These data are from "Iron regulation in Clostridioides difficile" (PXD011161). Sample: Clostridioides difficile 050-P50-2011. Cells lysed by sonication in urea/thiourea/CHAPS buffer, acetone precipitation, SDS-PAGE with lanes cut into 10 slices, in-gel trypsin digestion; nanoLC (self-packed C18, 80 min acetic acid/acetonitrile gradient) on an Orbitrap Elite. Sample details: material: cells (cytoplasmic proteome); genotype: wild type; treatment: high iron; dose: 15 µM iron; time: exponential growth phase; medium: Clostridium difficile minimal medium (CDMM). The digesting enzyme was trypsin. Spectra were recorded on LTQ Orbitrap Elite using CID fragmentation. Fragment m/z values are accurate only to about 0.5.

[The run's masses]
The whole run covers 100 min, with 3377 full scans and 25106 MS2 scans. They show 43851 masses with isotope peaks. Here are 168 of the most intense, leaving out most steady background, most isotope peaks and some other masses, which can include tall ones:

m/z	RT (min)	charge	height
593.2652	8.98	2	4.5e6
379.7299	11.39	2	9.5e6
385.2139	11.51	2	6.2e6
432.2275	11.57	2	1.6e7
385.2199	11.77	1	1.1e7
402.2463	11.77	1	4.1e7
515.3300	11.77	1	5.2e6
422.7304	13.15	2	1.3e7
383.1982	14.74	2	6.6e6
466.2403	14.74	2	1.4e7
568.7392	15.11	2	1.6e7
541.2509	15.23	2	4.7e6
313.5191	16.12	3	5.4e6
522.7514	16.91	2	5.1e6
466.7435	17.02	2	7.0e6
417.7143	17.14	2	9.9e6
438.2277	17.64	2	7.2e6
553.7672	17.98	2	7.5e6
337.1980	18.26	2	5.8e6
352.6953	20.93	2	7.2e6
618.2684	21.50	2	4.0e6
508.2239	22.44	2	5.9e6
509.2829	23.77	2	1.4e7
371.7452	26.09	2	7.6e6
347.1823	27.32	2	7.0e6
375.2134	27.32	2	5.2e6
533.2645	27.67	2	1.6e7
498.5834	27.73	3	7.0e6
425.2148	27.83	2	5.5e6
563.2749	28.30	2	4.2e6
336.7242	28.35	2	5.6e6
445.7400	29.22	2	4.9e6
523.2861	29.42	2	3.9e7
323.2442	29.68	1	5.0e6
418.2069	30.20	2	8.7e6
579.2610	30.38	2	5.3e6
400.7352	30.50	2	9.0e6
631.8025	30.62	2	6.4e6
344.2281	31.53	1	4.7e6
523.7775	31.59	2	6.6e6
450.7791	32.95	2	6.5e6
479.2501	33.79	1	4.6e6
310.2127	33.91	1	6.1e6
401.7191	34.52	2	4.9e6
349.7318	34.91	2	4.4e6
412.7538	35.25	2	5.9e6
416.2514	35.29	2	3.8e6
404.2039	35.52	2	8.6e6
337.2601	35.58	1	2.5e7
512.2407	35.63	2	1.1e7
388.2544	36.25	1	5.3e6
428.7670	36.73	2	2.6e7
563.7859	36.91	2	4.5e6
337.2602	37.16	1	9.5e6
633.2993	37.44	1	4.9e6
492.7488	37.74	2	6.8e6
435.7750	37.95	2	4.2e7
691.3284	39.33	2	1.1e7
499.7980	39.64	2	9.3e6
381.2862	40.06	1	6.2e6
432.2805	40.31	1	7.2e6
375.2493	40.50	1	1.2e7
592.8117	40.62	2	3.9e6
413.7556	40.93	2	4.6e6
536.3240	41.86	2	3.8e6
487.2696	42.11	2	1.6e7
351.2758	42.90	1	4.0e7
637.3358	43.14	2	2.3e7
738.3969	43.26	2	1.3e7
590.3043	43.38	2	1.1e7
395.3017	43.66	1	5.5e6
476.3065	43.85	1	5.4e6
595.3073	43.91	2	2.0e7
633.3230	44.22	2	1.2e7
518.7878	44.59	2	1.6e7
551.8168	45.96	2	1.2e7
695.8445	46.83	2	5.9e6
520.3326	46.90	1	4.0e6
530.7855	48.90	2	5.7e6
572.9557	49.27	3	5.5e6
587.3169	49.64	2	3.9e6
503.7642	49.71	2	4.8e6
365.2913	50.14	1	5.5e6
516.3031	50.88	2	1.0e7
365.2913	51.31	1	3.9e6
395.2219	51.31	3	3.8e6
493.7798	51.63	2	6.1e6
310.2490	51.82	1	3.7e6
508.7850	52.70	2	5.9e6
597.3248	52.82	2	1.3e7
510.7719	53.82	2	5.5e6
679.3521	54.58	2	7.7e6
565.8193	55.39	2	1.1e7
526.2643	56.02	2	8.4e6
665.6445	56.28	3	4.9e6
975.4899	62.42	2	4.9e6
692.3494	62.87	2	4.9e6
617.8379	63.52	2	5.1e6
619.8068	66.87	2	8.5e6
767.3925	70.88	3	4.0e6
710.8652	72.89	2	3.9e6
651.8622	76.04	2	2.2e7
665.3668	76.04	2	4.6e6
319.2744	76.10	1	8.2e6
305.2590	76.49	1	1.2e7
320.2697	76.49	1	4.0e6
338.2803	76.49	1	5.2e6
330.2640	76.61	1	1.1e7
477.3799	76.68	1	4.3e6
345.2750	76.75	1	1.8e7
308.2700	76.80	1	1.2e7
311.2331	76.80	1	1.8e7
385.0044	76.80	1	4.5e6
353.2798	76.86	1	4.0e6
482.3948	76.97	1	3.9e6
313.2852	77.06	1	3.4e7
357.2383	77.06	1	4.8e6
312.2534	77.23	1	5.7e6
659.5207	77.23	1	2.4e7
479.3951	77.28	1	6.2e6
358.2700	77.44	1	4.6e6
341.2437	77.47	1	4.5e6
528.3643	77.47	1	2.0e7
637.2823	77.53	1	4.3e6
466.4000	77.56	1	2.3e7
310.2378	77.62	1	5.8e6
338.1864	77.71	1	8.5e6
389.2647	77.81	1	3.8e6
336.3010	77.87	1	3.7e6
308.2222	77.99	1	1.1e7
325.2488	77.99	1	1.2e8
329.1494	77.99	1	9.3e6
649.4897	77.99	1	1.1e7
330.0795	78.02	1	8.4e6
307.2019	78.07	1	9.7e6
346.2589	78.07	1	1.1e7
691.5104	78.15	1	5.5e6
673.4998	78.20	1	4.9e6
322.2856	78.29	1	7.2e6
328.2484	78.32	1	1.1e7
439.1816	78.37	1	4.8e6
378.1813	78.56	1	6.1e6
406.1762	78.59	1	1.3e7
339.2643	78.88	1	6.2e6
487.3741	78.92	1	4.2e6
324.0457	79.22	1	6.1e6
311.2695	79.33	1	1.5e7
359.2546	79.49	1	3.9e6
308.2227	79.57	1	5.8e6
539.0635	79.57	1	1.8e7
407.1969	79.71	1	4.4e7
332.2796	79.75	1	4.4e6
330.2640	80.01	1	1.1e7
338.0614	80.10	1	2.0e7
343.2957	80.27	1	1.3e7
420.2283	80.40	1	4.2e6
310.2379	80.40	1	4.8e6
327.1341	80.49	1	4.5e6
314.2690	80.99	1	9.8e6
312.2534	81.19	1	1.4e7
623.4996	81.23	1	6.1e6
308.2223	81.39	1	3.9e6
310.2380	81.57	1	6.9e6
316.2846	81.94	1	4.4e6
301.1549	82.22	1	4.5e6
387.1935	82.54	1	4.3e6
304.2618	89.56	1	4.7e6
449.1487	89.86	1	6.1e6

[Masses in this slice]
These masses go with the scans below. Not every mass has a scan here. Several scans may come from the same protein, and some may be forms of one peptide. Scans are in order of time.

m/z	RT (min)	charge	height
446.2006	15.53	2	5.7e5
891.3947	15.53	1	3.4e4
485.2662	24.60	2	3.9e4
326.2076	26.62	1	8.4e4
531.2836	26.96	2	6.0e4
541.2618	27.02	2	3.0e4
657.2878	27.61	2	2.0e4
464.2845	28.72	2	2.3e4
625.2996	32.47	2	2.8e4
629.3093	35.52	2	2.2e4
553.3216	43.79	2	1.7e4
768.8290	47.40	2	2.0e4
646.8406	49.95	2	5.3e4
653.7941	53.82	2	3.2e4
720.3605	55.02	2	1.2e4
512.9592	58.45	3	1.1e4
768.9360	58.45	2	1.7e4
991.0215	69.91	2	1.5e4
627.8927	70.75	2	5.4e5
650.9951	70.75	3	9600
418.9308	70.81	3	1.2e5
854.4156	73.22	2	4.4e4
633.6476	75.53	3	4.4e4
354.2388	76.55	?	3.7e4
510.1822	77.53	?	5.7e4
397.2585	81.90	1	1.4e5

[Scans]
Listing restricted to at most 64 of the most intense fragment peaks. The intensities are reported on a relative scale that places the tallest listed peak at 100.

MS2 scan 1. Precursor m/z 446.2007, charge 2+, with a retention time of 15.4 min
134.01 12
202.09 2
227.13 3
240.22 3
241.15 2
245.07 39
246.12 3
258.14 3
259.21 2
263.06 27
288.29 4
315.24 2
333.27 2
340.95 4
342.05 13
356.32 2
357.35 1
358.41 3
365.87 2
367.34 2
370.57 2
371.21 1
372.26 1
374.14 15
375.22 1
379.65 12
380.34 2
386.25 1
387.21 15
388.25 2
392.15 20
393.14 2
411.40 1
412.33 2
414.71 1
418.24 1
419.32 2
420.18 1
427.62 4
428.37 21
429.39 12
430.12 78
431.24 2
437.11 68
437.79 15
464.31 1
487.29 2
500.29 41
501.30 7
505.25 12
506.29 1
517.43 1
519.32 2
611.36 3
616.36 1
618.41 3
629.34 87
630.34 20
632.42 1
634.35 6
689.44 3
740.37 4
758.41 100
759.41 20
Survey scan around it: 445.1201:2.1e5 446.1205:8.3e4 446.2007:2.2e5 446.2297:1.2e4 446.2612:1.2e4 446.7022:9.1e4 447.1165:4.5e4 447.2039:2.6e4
Marked peaks: 134.01 (y1); 263.06 (y2); 392.15 (y3); 505.25 (y4); 634.35 (y5); 258.14 (b2); 387.21 (b3); 500.29 (b4); 629.34 (b5); 758.41 (b6); 379.65 (b6^2); 245.07 (y2-H2O); 374.14 (y3-H2O); 240.22 (b2-H2O); 611.36 (b5-H2O); 740.37 (b6-H2O); 437.11 (precursor-H2O^2); 375.22 (y3-H2O+i); 388.25 (b3+i); 393.14 (y3+i); 501.30 (b4+i); 506.29 (y4+i); 630.34 (b5+i); 759.41 (b6+i)
Call: KEEIEED - 99%

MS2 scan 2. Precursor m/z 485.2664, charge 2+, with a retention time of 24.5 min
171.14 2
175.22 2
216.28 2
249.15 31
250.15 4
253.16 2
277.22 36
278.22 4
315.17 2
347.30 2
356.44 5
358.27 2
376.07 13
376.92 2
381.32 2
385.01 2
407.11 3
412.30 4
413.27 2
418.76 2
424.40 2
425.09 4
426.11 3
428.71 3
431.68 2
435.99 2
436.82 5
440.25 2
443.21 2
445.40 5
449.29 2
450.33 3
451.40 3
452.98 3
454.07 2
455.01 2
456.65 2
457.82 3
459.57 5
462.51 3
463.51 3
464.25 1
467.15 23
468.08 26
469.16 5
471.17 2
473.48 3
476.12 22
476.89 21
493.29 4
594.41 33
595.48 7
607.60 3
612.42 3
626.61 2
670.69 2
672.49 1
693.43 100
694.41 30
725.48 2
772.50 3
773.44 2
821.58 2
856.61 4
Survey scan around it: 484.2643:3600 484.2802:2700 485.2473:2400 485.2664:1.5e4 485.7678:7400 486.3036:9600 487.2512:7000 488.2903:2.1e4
Marked peaks: 493.29 (y5); 594.41 (y6); 693.43 (y7); 856.61 (y8); 277.22 (b2); 376.07 (b3); 249.15 (a2); 376.92 (b3+i); 595.48 (y6+i); 694.41 (y7+i)
Call: LYVTSTSAK - 90%

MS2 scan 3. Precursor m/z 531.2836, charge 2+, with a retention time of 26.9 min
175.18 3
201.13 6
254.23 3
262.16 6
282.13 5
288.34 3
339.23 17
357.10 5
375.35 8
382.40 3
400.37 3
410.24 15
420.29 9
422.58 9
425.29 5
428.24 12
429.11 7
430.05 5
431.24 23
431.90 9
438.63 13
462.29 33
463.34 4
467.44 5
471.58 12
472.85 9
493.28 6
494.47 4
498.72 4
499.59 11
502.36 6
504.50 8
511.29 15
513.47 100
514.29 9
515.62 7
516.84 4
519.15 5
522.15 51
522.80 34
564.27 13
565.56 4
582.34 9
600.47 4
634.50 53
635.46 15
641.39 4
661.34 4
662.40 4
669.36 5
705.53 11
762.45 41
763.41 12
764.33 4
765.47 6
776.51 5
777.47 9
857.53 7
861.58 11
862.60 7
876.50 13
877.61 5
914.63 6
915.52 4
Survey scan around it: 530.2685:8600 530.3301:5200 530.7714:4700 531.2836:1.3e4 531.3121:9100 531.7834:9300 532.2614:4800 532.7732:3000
Marked peaks: 175.18 (y1); 262.16 (y2); 375.35 (y3); 462.29 (y4); 634.50 (y6); 705.53 (y7); 762.45 (y8); 861.58 (y9); 431.24 (y9^2); 201.13 (b2); 428.24 (b5); 600.47 (b7); 914.63 (y10-H2O); 282.13 (b3-H2O); 339.23 (b4-H2O); 410.24 (b5-H2O); 511.29 (b6-H2O); 582.34 (b7-H2O); 669.36 (b8-H2O); 522.15 (precursor-H2O^2); 463.34 (y4+i); 635.46 (y6+i); 763.41 (y8+i); 862.60 (y9+i)
Call: EAVGATASISR - 99%

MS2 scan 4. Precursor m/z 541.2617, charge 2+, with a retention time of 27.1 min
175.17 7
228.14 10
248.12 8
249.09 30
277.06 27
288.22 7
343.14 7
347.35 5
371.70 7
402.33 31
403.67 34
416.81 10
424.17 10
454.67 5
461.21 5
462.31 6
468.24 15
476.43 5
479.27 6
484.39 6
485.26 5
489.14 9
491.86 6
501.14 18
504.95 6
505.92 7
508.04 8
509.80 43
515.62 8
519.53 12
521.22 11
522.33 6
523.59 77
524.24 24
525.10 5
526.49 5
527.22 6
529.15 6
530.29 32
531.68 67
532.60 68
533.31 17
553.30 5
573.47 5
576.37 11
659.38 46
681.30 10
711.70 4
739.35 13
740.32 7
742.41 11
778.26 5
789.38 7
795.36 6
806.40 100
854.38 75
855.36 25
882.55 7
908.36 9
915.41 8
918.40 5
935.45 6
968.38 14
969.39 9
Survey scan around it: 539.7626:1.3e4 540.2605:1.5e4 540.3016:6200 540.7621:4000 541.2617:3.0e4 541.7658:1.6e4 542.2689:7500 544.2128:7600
Marked peaks: 248.12 (y2); 347.35 (y3); 462.31 (y4); 576.37 (y5); 739.35 (y6); 854.38 (y7); 968.38 (y8); 228.14 (b2); 343.14 (b3); 935.45 (b8); 489.14 (b4-NH3); 918.40 (b8-NH3); 532.60 (precursor-H2O^2); 740.32 (y6+i); 855.36 (y7+i); 969.39 (y8+i)
Call: INDYNDVTK - 99%

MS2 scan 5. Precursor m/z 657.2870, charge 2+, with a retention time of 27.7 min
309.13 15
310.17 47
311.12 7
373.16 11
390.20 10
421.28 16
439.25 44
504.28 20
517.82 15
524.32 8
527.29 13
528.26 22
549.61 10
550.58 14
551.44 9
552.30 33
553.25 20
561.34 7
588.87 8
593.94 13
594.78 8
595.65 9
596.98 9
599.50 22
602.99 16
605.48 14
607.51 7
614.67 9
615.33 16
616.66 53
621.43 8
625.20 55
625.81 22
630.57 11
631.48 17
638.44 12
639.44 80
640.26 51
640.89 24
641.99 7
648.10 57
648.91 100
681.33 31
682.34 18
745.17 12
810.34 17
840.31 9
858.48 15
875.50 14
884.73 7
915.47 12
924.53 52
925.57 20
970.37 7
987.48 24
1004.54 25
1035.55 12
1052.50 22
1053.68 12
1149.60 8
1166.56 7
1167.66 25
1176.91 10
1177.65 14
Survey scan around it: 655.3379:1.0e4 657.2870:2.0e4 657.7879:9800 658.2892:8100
Marked peaks: 310.17 (y2); 439.25 (y3); 552.30 (y4); 681.33 (y5); 810.34 (y6); 924.53 (y7); 1052.50 (y8); 1166.56 (y9); 390.20 (b3); 504.28 (b4); 875.50 (b7); 1004.54 (b8); 1167.66 (b9); 421.28 (y3-H2O); 373.16 (b3-NH3); 615.33 (b5-H2O); 987.48 (b8-NH3); 648.10 (precursor-H2O^2); 682.34 (y5+i); 925.57 (y7+i); 1053.68 (y8+i)
Call: M[Oxidation]NQNEELEYK - 99%

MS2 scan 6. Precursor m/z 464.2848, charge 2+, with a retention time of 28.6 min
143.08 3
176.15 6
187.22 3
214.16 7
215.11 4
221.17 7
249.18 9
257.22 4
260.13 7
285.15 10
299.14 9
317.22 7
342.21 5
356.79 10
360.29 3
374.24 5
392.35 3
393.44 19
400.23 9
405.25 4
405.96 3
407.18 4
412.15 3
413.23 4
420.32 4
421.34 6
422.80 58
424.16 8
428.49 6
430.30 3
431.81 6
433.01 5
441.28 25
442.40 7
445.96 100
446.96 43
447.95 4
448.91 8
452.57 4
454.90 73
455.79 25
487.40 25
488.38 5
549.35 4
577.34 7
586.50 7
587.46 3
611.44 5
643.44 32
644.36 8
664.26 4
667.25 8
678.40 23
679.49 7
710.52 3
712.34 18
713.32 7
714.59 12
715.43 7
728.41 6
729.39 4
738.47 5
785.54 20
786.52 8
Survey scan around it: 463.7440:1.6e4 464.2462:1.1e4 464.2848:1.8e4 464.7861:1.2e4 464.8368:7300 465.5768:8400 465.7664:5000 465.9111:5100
Marked peaks: 317.22 (y3); 430.30 (y4); 487.40 (y5); 586.50 (y6); 643.44 (y7); 714.59 (y8); 785.54 (y9); 393.44 (y9^2); 143.08 (b2); 214.16 (b3); 285.15 (b4); 342.21 (b5); 441.28 (b6); 611.44 (b8); 710.52 (b9); 299.14 (y3-H2O); 257.22 (a4); 454.90 (precursor-H2O^2); 442.40 (b6+i); 488.38 (y5+i); 587.46 (y6+i); 644.36 (y7+i); 786.52 (y9+i)
Call: AAAAGVGIVAK - 99%

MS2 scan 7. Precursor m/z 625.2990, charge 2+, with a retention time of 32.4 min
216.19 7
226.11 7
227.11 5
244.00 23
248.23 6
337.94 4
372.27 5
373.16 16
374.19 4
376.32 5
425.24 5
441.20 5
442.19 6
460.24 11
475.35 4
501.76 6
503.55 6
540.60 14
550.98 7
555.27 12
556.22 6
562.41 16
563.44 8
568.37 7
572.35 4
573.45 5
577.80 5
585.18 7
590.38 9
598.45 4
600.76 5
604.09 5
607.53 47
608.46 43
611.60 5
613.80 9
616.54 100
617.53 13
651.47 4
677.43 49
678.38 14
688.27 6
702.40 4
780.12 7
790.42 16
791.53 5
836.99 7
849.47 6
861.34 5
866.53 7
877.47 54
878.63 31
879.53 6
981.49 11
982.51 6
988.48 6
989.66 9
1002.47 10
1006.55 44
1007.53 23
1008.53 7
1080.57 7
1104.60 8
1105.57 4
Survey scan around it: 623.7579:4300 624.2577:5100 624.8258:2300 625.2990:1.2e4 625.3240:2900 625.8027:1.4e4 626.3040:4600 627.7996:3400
Marked peaks: 248.23 (y2); 475.35 (y4); 562.41 (y5); 677.43 (y6); 790.42 (y7); 877.47 (y8); 1006.55 (y9); 568.37 (y10^2); 244.00 (b2); 373.16 (b3); 460.24 (b4); 688.27 (b6); 1002.47 (b9); 988.48 (y9-H2O); 226.11 (b2-H2O); 442.19 (b4-H2O); 555.27 (b5-H2O); 216.19 (a2); 861.34 (a8); 616.54 (precursor-H2O^2); 374.19 (b3+i); 678.38 (y6+i); 791.53 (y7+i); 878.63 (y8+i); 1007.53 (y9+i)
Call: NEESIDSNLTK - 99%

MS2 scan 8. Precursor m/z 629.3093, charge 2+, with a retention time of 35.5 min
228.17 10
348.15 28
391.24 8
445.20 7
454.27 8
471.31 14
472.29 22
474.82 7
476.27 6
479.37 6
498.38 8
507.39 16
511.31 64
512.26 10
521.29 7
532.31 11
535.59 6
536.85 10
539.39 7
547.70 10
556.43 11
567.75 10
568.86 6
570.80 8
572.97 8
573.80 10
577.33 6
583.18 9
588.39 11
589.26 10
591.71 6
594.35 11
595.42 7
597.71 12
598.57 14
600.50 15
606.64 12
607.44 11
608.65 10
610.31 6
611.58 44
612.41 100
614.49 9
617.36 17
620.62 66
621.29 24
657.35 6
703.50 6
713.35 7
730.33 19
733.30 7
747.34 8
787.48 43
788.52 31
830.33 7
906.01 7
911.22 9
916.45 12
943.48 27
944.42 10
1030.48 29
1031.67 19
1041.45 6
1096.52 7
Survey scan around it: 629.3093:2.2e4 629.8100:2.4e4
Marked peaks: 348.15 (y3); 511.31 (y4); 787.48 (y6); 916.45 (y7); 1030.48 (y8); 572.97 (y9^2); 228.17 (b2); 471.31 (b4); 747.34 (b6); 454.27 (b4-NH3); 617.36 (b5-NH3); 730.33 (b6-NH3); 620.62 (precursor-H2O^2); 512.26 (y4+i); 1031.67 (y8+i)
Call: LNNEYIYSNK - 99%

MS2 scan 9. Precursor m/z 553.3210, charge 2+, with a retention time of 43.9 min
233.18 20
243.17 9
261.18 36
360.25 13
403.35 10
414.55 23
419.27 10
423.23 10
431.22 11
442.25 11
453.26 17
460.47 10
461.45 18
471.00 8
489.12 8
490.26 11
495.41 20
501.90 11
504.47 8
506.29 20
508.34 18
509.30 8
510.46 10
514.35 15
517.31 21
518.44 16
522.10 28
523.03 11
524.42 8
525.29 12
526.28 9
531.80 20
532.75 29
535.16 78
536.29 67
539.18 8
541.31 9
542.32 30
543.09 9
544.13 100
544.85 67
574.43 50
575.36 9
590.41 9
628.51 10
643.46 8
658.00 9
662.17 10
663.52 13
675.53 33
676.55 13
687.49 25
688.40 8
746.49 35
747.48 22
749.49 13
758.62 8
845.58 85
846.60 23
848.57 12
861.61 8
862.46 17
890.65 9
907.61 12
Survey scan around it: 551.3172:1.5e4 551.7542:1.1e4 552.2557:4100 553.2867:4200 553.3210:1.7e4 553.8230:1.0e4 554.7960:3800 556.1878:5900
Marked peaks: 460.47 (y4); 517.31 (y5); 574.43 (y6); 675.53 (y7); 746.49 (y8); 845.58 (y9); 261.18 (b2); 360.25 (b3); 431.22 (b4); 243.17 (b2-H2O); 514.35 (b5-H2O); 628.51 (b7-H2O); 233.18 (a2); 403.35 (a4); 544.13 (precursor-H2O^2); 575.36 (y6+i); 676.55 (y7+i); 846.60 (y9+i)
Call: IFVATGGTLAR - 99%

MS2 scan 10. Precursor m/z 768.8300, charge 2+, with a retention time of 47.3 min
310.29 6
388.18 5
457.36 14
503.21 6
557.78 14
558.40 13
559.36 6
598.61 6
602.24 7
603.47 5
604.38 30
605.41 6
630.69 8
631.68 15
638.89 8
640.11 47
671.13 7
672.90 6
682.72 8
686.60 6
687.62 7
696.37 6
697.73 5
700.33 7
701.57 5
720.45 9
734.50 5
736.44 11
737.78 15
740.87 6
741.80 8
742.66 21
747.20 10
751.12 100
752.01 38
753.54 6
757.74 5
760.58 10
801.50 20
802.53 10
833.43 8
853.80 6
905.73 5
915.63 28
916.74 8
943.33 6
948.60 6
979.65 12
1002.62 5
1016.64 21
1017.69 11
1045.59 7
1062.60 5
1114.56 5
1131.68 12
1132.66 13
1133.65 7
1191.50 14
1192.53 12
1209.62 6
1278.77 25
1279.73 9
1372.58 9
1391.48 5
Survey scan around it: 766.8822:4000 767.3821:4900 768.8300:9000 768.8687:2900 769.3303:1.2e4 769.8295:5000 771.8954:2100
Marked peaks: 310.29 (y2); 457.36 (y3); 558.40 (y4); 686.60 (y5); 801.50 (y6); 915.63 (y7); 1016.64 (y8); 1131.68 (y9); 1278.77 (y10); 640.11 (y10^2); 736.44 (b6); 979.65 (b8); 1114.56 (y9-NH3); 388.18 (b3-H2O); 503.21 (b4-H2O); 604.38 (b5-H2O); 833.43 (b7-H2O); 1062.60 (b9-H2O); 1209.62 (b10-H2O); 559.36 (y4+i); 802.53 (y6+i); 916.74 (y7+i); 1017.69 (y8+i); 1279.73 (y10+i)
Call: EEFDTNDQTFYK - 99%

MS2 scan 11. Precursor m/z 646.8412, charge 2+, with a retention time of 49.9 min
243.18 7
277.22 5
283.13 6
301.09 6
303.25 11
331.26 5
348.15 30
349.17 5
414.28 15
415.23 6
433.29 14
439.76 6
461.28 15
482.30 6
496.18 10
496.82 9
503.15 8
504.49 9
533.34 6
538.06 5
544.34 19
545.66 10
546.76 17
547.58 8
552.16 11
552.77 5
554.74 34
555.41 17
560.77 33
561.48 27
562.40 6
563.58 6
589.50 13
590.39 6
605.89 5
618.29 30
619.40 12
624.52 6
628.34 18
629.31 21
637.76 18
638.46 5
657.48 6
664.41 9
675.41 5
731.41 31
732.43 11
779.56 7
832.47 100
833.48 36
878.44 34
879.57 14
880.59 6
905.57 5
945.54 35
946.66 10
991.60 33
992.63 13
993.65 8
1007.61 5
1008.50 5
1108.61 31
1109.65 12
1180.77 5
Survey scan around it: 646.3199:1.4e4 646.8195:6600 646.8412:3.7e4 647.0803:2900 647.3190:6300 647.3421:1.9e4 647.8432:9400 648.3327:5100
Marked peaks: 331.26 (y3); 503.15 (y5); 618.29 (y6); 731.41 (y7); 832.47 (y8); 945.54 (y9); 1108.61 (y10); 554.74 (y10^2); 348.15 (b3); 461.28 (b4); 562.40 (b5); 675.41 (b6); 905.57 (b8); 544.34 (b5-H2O); 657.48 (b6-H2O); 433.29 (a4); 637.76 (precursor-H2O^2); 619.40 (y6+i); 732.43 (y7+i); 833.48 (y8+i); 946.66 (y9+i); 1109.65 (y10+i)
Call: IAYITIDDGPSK - 99%

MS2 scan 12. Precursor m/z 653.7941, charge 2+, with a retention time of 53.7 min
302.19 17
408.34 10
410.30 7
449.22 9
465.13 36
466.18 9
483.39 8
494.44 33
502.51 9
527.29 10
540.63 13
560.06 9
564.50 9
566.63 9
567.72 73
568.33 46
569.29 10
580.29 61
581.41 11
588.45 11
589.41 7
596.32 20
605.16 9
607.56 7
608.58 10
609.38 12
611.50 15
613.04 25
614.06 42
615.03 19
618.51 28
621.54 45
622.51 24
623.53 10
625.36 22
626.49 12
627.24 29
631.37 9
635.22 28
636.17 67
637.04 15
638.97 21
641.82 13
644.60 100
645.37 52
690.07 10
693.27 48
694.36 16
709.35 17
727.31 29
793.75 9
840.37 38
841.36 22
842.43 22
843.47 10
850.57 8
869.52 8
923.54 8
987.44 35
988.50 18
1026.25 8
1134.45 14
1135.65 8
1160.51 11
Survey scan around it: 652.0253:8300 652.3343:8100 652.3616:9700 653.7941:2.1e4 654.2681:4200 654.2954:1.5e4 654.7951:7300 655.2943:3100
Marked peaks: 408.34 (y3); 465.13 (y4); 580.29 (y5); 693.27 (y6); 840.37 (y7); 987.44 (y8); 494.44 (y8^2); 1134.45 (y9); 567.72 (y9^2); 618.51 (y10^2); 614.06 (b5); 727.31 (b6); 1160.51 (b10); 302.19 (b3-H2O); 449.22 (b4-H2O); 596.32 (b5-H2O); 709.35 (b6-H2O); 644.60 (precursor-H2O^2); 466.18 (y4+i); 581.41 (y5+i); 615.03 (b5+i); 694.36 (y6+i); 841.36 (y7+i); 988.50 (y8+i)
Call: ATFFM[Oxidation]IDGNM[Oxidation]K - 99%

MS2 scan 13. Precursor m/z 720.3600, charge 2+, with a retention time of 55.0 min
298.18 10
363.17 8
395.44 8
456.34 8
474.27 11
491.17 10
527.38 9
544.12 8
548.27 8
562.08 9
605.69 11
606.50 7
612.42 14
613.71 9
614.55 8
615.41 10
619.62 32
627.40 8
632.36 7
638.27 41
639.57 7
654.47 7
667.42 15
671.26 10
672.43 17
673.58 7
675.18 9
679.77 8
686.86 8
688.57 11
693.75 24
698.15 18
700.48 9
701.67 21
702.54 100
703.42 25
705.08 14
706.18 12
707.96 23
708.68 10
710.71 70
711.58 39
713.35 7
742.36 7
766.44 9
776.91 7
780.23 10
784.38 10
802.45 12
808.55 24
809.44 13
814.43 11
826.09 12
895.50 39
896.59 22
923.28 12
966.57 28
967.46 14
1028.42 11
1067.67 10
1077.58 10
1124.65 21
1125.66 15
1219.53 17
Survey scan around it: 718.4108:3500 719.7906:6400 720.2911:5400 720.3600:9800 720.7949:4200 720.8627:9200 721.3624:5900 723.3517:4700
Marked peaks: 363.17 (y3); 491.17 (y4); 638.27 (y5); 808.55 (y7); 895.50 (y8); 966.57 (y9); 1067.67 (y10); 1124.65 (y11); 619.62 (y12^2); 474.27 (b5); 632.36 (b7); 802.45 (b9); 1077.58 (b11); 298.18 (b3-H2O); 456.34 (b5-H2O); 527.38 (b6-H2O); 671.26 (b8-H2O); 784.38 (b9-H2O); 809.44 (y7+i); 896.59 (y8+i); 967.46 (y9+i); 1125.66 (y11+i)
Call: DSIGTASGLFQTSR - 99%

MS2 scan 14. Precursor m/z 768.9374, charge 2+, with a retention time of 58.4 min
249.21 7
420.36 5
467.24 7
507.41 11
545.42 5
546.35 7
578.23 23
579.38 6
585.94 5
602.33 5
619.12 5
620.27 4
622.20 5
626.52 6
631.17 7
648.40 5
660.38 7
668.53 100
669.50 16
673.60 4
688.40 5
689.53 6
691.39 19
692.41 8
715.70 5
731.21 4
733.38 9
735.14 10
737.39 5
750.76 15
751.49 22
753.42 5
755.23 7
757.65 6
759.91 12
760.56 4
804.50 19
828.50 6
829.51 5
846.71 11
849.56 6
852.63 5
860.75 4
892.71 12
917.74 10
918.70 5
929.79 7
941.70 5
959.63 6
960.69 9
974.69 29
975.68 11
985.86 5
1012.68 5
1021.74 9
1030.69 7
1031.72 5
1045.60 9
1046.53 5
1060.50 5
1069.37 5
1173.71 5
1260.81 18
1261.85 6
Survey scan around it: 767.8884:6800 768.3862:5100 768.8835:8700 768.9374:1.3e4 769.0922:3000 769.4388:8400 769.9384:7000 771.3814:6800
Marked peaks: 420.36 (y4); 507.41 (y5); 578.23 (y6); 691.39 (y7); 804.50 (y8); 917.74 (y9); 974.69 (y10); 1045.60 (y11); 1173.71 (y12); 1260.81 (y13); 631.17 (y13^2); 733.38 (b7); 846.71 (b8); 959.63 (b9); 1030.69 (b10); 673.60 (y7-H2O); 545.42 (b5-H2O); 546.35 (b5-NH3); 602.33 (b6-H2O); 828.50 (b8-H2O); 941.70 (b9-H2O); 1012.68 (b10-H2O); 249.21 (a2); 759.91 (precursor-H2O^2); 579.38 (y6+i); 692.41 (y7+i); 918.70 (y9+i); 975.68 (y10+i); 1031.72 (b10+i); 1046.53 (y11+i)
Call: YISQAGLLIASTATK - 99%

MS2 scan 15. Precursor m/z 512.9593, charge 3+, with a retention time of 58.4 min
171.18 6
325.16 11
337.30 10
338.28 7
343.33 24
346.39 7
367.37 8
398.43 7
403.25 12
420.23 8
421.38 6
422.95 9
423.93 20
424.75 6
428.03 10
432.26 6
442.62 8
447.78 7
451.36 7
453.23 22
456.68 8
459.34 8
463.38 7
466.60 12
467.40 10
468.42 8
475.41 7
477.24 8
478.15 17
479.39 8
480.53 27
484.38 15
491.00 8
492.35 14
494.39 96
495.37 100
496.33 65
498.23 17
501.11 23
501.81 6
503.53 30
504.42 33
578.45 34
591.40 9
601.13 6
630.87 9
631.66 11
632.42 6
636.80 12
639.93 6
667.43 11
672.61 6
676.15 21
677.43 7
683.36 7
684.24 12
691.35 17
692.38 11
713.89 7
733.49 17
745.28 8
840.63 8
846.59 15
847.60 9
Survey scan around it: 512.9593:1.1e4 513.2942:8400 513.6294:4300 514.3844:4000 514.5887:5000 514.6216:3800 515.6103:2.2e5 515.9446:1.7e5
Same neutral mass as scan 14, at another charge and at about the same time. The peaks in common include scan 14's b7, b8, y6, y7 and y13^2.
Marked peaks: 578.45 (y6); 691.35 (y7); 459.34 (y9^2); 630.87 (y13^2); 492.35 (b4); 733.49 (b7); 367.37 (b7^2); 846.59 (b8); 423.93 (b8^2); 480.53 (b9^2); 337.30 (y7-H2O^2); 847.60 (b8+i)
Call: YISQAGLLIASTATK - 90%

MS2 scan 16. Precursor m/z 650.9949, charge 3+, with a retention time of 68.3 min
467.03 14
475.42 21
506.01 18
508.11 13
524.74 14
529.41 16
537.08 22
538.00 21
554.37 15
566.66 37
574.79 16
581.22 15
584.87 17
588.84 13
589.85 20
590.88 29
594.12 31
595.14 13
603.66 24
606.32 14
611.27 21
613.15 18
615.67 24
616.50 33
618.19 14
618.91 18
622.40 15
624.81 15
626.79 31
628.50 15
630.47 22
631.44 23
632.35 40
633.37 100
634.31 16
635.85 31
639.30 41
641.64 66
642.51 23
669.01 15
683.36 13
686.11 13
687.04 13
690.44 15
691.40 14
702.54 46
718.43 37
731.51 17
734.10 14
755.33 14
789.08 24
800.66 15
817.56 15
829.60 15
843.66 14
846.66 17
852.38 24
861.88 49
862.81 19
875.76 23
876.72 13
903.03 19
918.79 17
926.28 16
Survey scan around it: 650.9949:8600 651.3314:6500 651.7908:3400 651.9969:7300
Marked peaks: none
Call: unknown

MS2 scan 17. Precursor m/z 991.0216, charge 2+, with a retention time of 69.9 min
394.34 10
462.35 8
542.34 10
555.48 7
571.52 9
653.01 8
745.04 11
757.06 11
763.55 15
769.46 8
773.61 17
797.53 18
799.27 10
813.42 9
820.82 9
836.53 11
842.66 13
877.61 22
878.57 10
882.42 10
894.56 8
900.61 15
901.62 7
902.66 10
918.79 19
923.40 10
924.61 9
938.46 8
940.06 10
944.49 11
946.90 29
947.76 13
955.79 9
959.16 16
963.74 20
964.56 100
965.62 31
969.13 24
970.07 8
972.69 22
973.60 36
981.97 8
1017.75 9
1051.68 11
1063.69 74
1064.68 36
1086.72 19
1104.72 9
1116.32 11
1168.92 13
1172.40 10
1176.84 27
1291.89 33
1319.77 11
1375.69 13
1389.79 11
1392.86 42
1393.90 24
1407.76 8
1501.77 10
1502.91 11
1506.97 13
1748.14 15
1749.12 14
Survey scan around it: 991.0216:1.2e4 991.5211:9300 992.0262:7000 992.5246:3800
Marked peaks: 462.35 (y4); 763.55 (y7); 877.61 (y8); 964.56 (y9); 1063.69 (y10); 1176.84 (y11); 1291.89 (y12); 1392.86 (y13); 918.79 (b9); 1017.75 (b10); 1104.72 (b11); 1319.77 (b13); 1748.14 (b17); 571.52 (b6-H2O); 900.61 (b9-H2O); 1086.72 (b11-H2O); 1389.79 (b14-NH3); 1501.77 (b15-H2O); 1502.91 (b15-NH3); 981.97 (precursor-H2O^2); 878.57 (y8+i); 901.62 (b9-H2O+i); 965.62 (y9+i); 1064.68 (y10+i); 1393.90 (y13+i); 1749.12 (b17+i)
Call: LSSSTITDIVSNTSIEVSK - 99%

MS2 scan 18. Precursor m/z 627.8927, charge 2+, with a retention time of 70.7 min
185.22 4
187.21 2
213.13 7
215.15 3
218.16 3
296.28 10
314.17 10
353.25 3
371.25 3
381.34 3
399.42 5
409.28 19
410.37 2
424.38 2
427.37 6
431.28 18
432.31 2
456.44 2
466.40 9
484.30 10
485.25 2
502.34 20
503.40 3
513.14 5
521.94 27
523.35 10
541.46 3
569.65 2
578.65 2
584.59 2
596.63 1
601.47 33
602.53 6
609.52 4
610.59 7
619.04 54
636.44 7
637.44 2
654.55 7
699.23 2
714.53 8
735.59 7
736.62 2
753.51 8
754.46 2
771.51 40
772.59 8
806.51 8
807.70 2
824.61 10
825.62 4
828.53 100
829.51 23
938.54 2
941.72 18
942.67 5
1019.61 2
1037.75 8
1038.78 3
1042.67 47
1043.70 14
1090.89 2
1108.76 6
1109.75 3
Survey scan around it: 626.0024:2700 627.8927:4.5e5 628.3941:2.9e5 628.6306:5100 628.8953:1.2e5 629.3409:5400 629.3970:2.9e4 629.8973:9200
Marked peaks: 218.16 (y2); 431.28 (y4); 502.34 (y5); 601.47 (y6); 714.53 (y7); 771.51 (y8); 828.53 (y9); 941.72 (y10); 1042.67 (y11); 521.94 (y11^2); 213.13 (b2); 314.17 (b3); 427.37 (b4); 541.46 (b6); 654.55 (b7); 753.51 (b8); 824.61 (b9); 938.54 (b10); 1037.75 (b11); 1108.76 (b12); 296.28 (b3-H2O); 409.28 (b4-H2O); 466.40 (b5-H2O); 523.35 (b6-H2O); 636.44 (b7-H2O); 735.59 (b8-H2O); 806.51 (b9-H2O); 185.22 (a2); 399.42 (a4); 484.30 (b5 or y5-H2O); 619.04 (precursor-H2O^2); 410.37 (b4-H2O+i); 432.31 (y4+i); 503.40 (y5+i); 602.53 (y6+i); 736.62 (b8-H2O+i); 772.59 (y8+i); 807.70 (b9-H2O+i); 825.62 (b9+i); 829.51 (y9+i); 942.67 (y10+i); 1038.78 (b11+i); 1043.70 (y11+i); 1109.75 (b12+i)
Call: VITIGGIVANVAK - 99%

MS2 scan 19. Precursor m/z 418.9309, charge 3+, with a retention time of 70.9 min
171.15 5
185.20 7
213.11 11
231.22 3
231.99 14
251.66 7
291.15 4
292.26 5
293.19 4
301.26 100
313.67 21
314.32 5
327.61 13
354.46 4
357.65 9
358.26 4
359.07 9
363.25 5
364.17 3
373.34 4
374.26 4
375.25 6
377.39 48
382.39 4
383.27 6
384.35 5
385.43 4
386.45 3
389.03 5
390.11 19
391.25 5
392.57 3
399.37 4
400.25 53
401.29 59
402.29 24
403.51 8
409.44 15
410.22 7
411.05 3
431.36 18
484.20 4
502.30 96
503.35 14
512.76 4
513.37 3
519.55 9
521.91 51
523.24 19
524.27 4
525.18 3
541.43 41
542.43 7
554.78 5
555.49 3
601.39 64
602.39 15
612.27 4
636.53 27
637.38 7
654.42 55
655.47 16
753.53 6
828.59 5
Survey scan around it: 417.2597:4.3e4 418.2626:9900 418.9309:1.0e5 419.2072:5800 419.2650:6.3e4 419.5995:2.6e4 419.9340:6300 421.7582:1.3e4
The same neutral mass as scan 18, at another charge and at about the same time. Shared peaks include that scan's b6, b7, b8, y4, y5, y6, y9 and y11^2.
Marked peaks: 431.36 (y4); 502.30 (y5); 601.39 (y6); 301.26 (y6^2); 357.65 (y7^2); 828.59 (y9); 521.91 (y11^2); 213.11 (b2); 314.32 (b3); 541.43 (b6); 654.42 (b7); 327.61 (b7^2); 753.53 (b8); 377.39 (b8^2); 519.55 (b11^2); 523.24 (b6-H2O); 185.20 (a2); 503.35 (y5+i); 524.27 (b6-H2O+i); 542.43 (b6+i); 602.39 (y6+i); 655.47 (b7+i)
Call: VITIGGIVANVAK - 99%

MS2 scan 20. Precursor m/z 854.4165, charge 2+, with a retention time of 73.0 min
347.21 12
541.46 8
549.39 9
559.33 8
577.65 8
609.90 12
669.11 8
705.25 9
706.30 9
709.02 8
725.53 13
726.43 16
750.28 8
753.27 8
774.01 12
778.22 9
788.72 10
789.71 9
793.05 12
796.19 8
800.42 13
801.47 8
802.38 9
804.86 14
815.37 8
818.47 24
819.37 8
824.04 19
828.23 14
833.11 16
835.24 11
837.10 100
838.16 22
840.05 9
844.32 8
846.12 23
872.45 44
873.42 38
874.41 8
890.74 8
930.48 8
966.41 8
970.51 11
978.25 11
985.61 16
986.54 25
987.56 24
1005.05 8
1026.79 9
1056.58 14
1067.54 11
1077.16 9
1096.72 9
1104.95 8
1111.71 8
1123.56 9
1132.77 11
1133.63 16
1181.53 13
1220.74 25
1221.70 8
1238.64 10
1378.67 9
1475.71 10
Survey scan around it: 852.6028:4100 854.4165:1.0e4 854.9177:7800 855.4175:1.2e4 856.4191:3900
Marked peaks: none
Call: no reliable match

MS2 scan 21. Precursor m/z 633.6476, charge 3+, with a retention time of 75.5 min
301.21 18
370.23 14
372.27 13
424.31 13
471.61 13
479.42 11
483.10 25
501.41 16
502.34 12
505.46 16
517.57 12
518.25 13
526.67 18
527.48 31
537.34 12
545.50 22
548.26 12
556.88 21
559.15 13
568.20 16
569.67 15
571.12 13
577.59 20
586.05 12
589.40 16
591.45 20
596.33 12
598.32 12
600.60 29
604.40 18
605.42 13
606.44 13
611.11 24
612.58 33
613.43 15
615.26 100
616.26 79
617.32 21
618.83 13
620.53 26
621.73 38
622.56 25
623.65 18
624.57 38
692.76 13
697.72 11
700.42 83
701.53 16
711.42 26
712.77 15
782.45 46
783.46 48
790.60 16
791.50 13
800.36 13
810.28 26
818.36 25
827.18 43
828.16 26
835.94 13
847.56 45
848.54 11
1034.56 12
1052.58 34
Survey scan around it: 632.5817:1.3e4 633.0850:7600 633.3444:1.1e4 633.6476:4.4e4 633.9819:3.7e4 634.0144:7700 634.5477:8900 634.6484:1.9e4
Marked peaks: 301.21 (y3); 501.41 (y5); 700.42 (y7); 847.56 (y8); 424.31 (y8^2); 545.50 (y10^2); 783.46 (y14^2); 827.18 (y15^2); 596.33 (b5); 711.42 (b6); 1052.58 (b9); 600.60 (b10^2); 1034.56 (b9-H2O); 782.45 (a7); 701.53 (y7+i); 848.54 (y8+i)
Call: VFSDFDVNQFAQSLGPK - 99%

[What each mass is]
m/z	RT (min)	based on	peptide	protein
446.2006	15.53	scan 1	KEEIEED	Preprotein translocase, yajc subunit (Q183N6)
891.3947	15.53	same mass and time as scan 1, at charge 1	KEEIEED	Preprotein translocase, yajc subunit (Q183N6)
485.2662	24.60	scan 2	LYVTSTSAK	Polysaccharide deacetylase (A0A9P4DAL7)
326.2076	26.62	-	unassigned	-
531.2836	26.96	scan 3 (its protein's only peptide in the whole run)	EAVGATASISR	DUF3100 domain-containing protein (A0A9P3U1M9) (rests on one peptide)
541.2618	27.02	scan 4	INDYNDVTK	Tetratricopeptide repeat protein (A0A9P3YNG9)
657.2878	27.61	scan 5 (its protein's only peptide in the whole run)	M[Oxidation]NQNEELEYK	Membrane protein (Q183G3) (rests on one peptide)
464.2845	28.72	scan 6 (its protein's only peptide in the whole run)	AAAAGVGIVAK	atpK (rests on one peptide)
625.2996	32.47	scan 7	NEESIDSNLTK	Tetratricopeptide repeat protein (A0A9P3YNG9)
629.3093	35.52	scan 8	LNNEYIYSNK	Protein of uncharacterized function DUF116 (A0AB74Q6Y4)
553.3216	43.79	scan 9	IFVATGGTLAR	Protein of uncharacterized function DUF116 (A0AB74Q6Y4)
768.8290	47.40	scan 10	EEFDTNDQTFYK	Polysaccharide deacetylase (A0A9P4DAL7)
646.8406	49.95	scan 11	IAYITIDDGPSK	Polysaccharide deacetylase (A0A9P4DAL7)
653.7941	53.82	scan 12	ATFFM[Oxidation]IDGNM[Oxidation]K	Polysaccharide deacetylase (A0A9P4DAL7)
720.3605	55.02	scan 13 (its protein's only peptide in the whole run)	DSIGTASGLFQTSR	MFS transporter (A0A9P3TW16) (rests on one peptide)
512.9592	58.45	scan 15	YISQAGLLIASTATK	Membrane protein (A0AAX3GXJ5)
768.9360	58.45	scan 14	YISQAGLLIASTATK	Membrane protein (A0AAX3GXJ5)
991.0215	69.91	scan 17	LSSSTITDIVSNTSIEVSK	Polysaccharide deacetylase (A0A9P4DAL7)
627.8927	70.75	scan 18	VITIGGIVANVAK	Preprotein translocase, yajc subunit (Q183N6)
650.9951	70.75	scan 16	unassigned	-
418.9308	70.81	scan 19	VITIGGIVANVAK	Preprotein translocase, yajc subunit (Q183N6)
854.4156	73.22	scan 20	unassigned	-
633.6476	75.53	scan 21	VFSDFDVNQFAQSLGPK	Membrane protein (A0AAX3GXJ5)
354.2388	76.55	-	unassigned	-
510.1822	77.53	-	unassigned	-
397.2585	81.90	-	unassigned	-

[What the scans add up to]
- Scans 1, 18 and 19: 2 peptides of Preprotein translocase, yajc subunit (CD630_28010, Q183N6). These scans cover residues 48-60 and 91-97 of its 97 residues.
- Scans 2, 10, 11, 12 and 17: 5 peptides of Polysaccharide deacetylase (KRQ00_002889, A0A9P4DAL7). These scans cover residues 49-67, 76-87, 103-113 and 141-161 of its 277 residues.
- Scans 4 and 7: 2 peptides of Tetratricopeptide repeat protein (KRQ00_001485, A0A9P3YNG9). These scans cover residues 216-224 and 285-295 of its 467 residues.
- Scans 8 and 9: 2 peptides of Protein of uncharacterized function DUF116 (SAMEA1402399_00148, A0AB74Q6Y4). These scans cover residues 107-116 and 170-180 of its 250 residues.
- Scans 14, 15 and 21: 2 peptides of Membrane protein (SAMEA1710456_01083, A0AAX3GXJ5). These scans cover residues 103-119 and 132-146 of its 340 residues.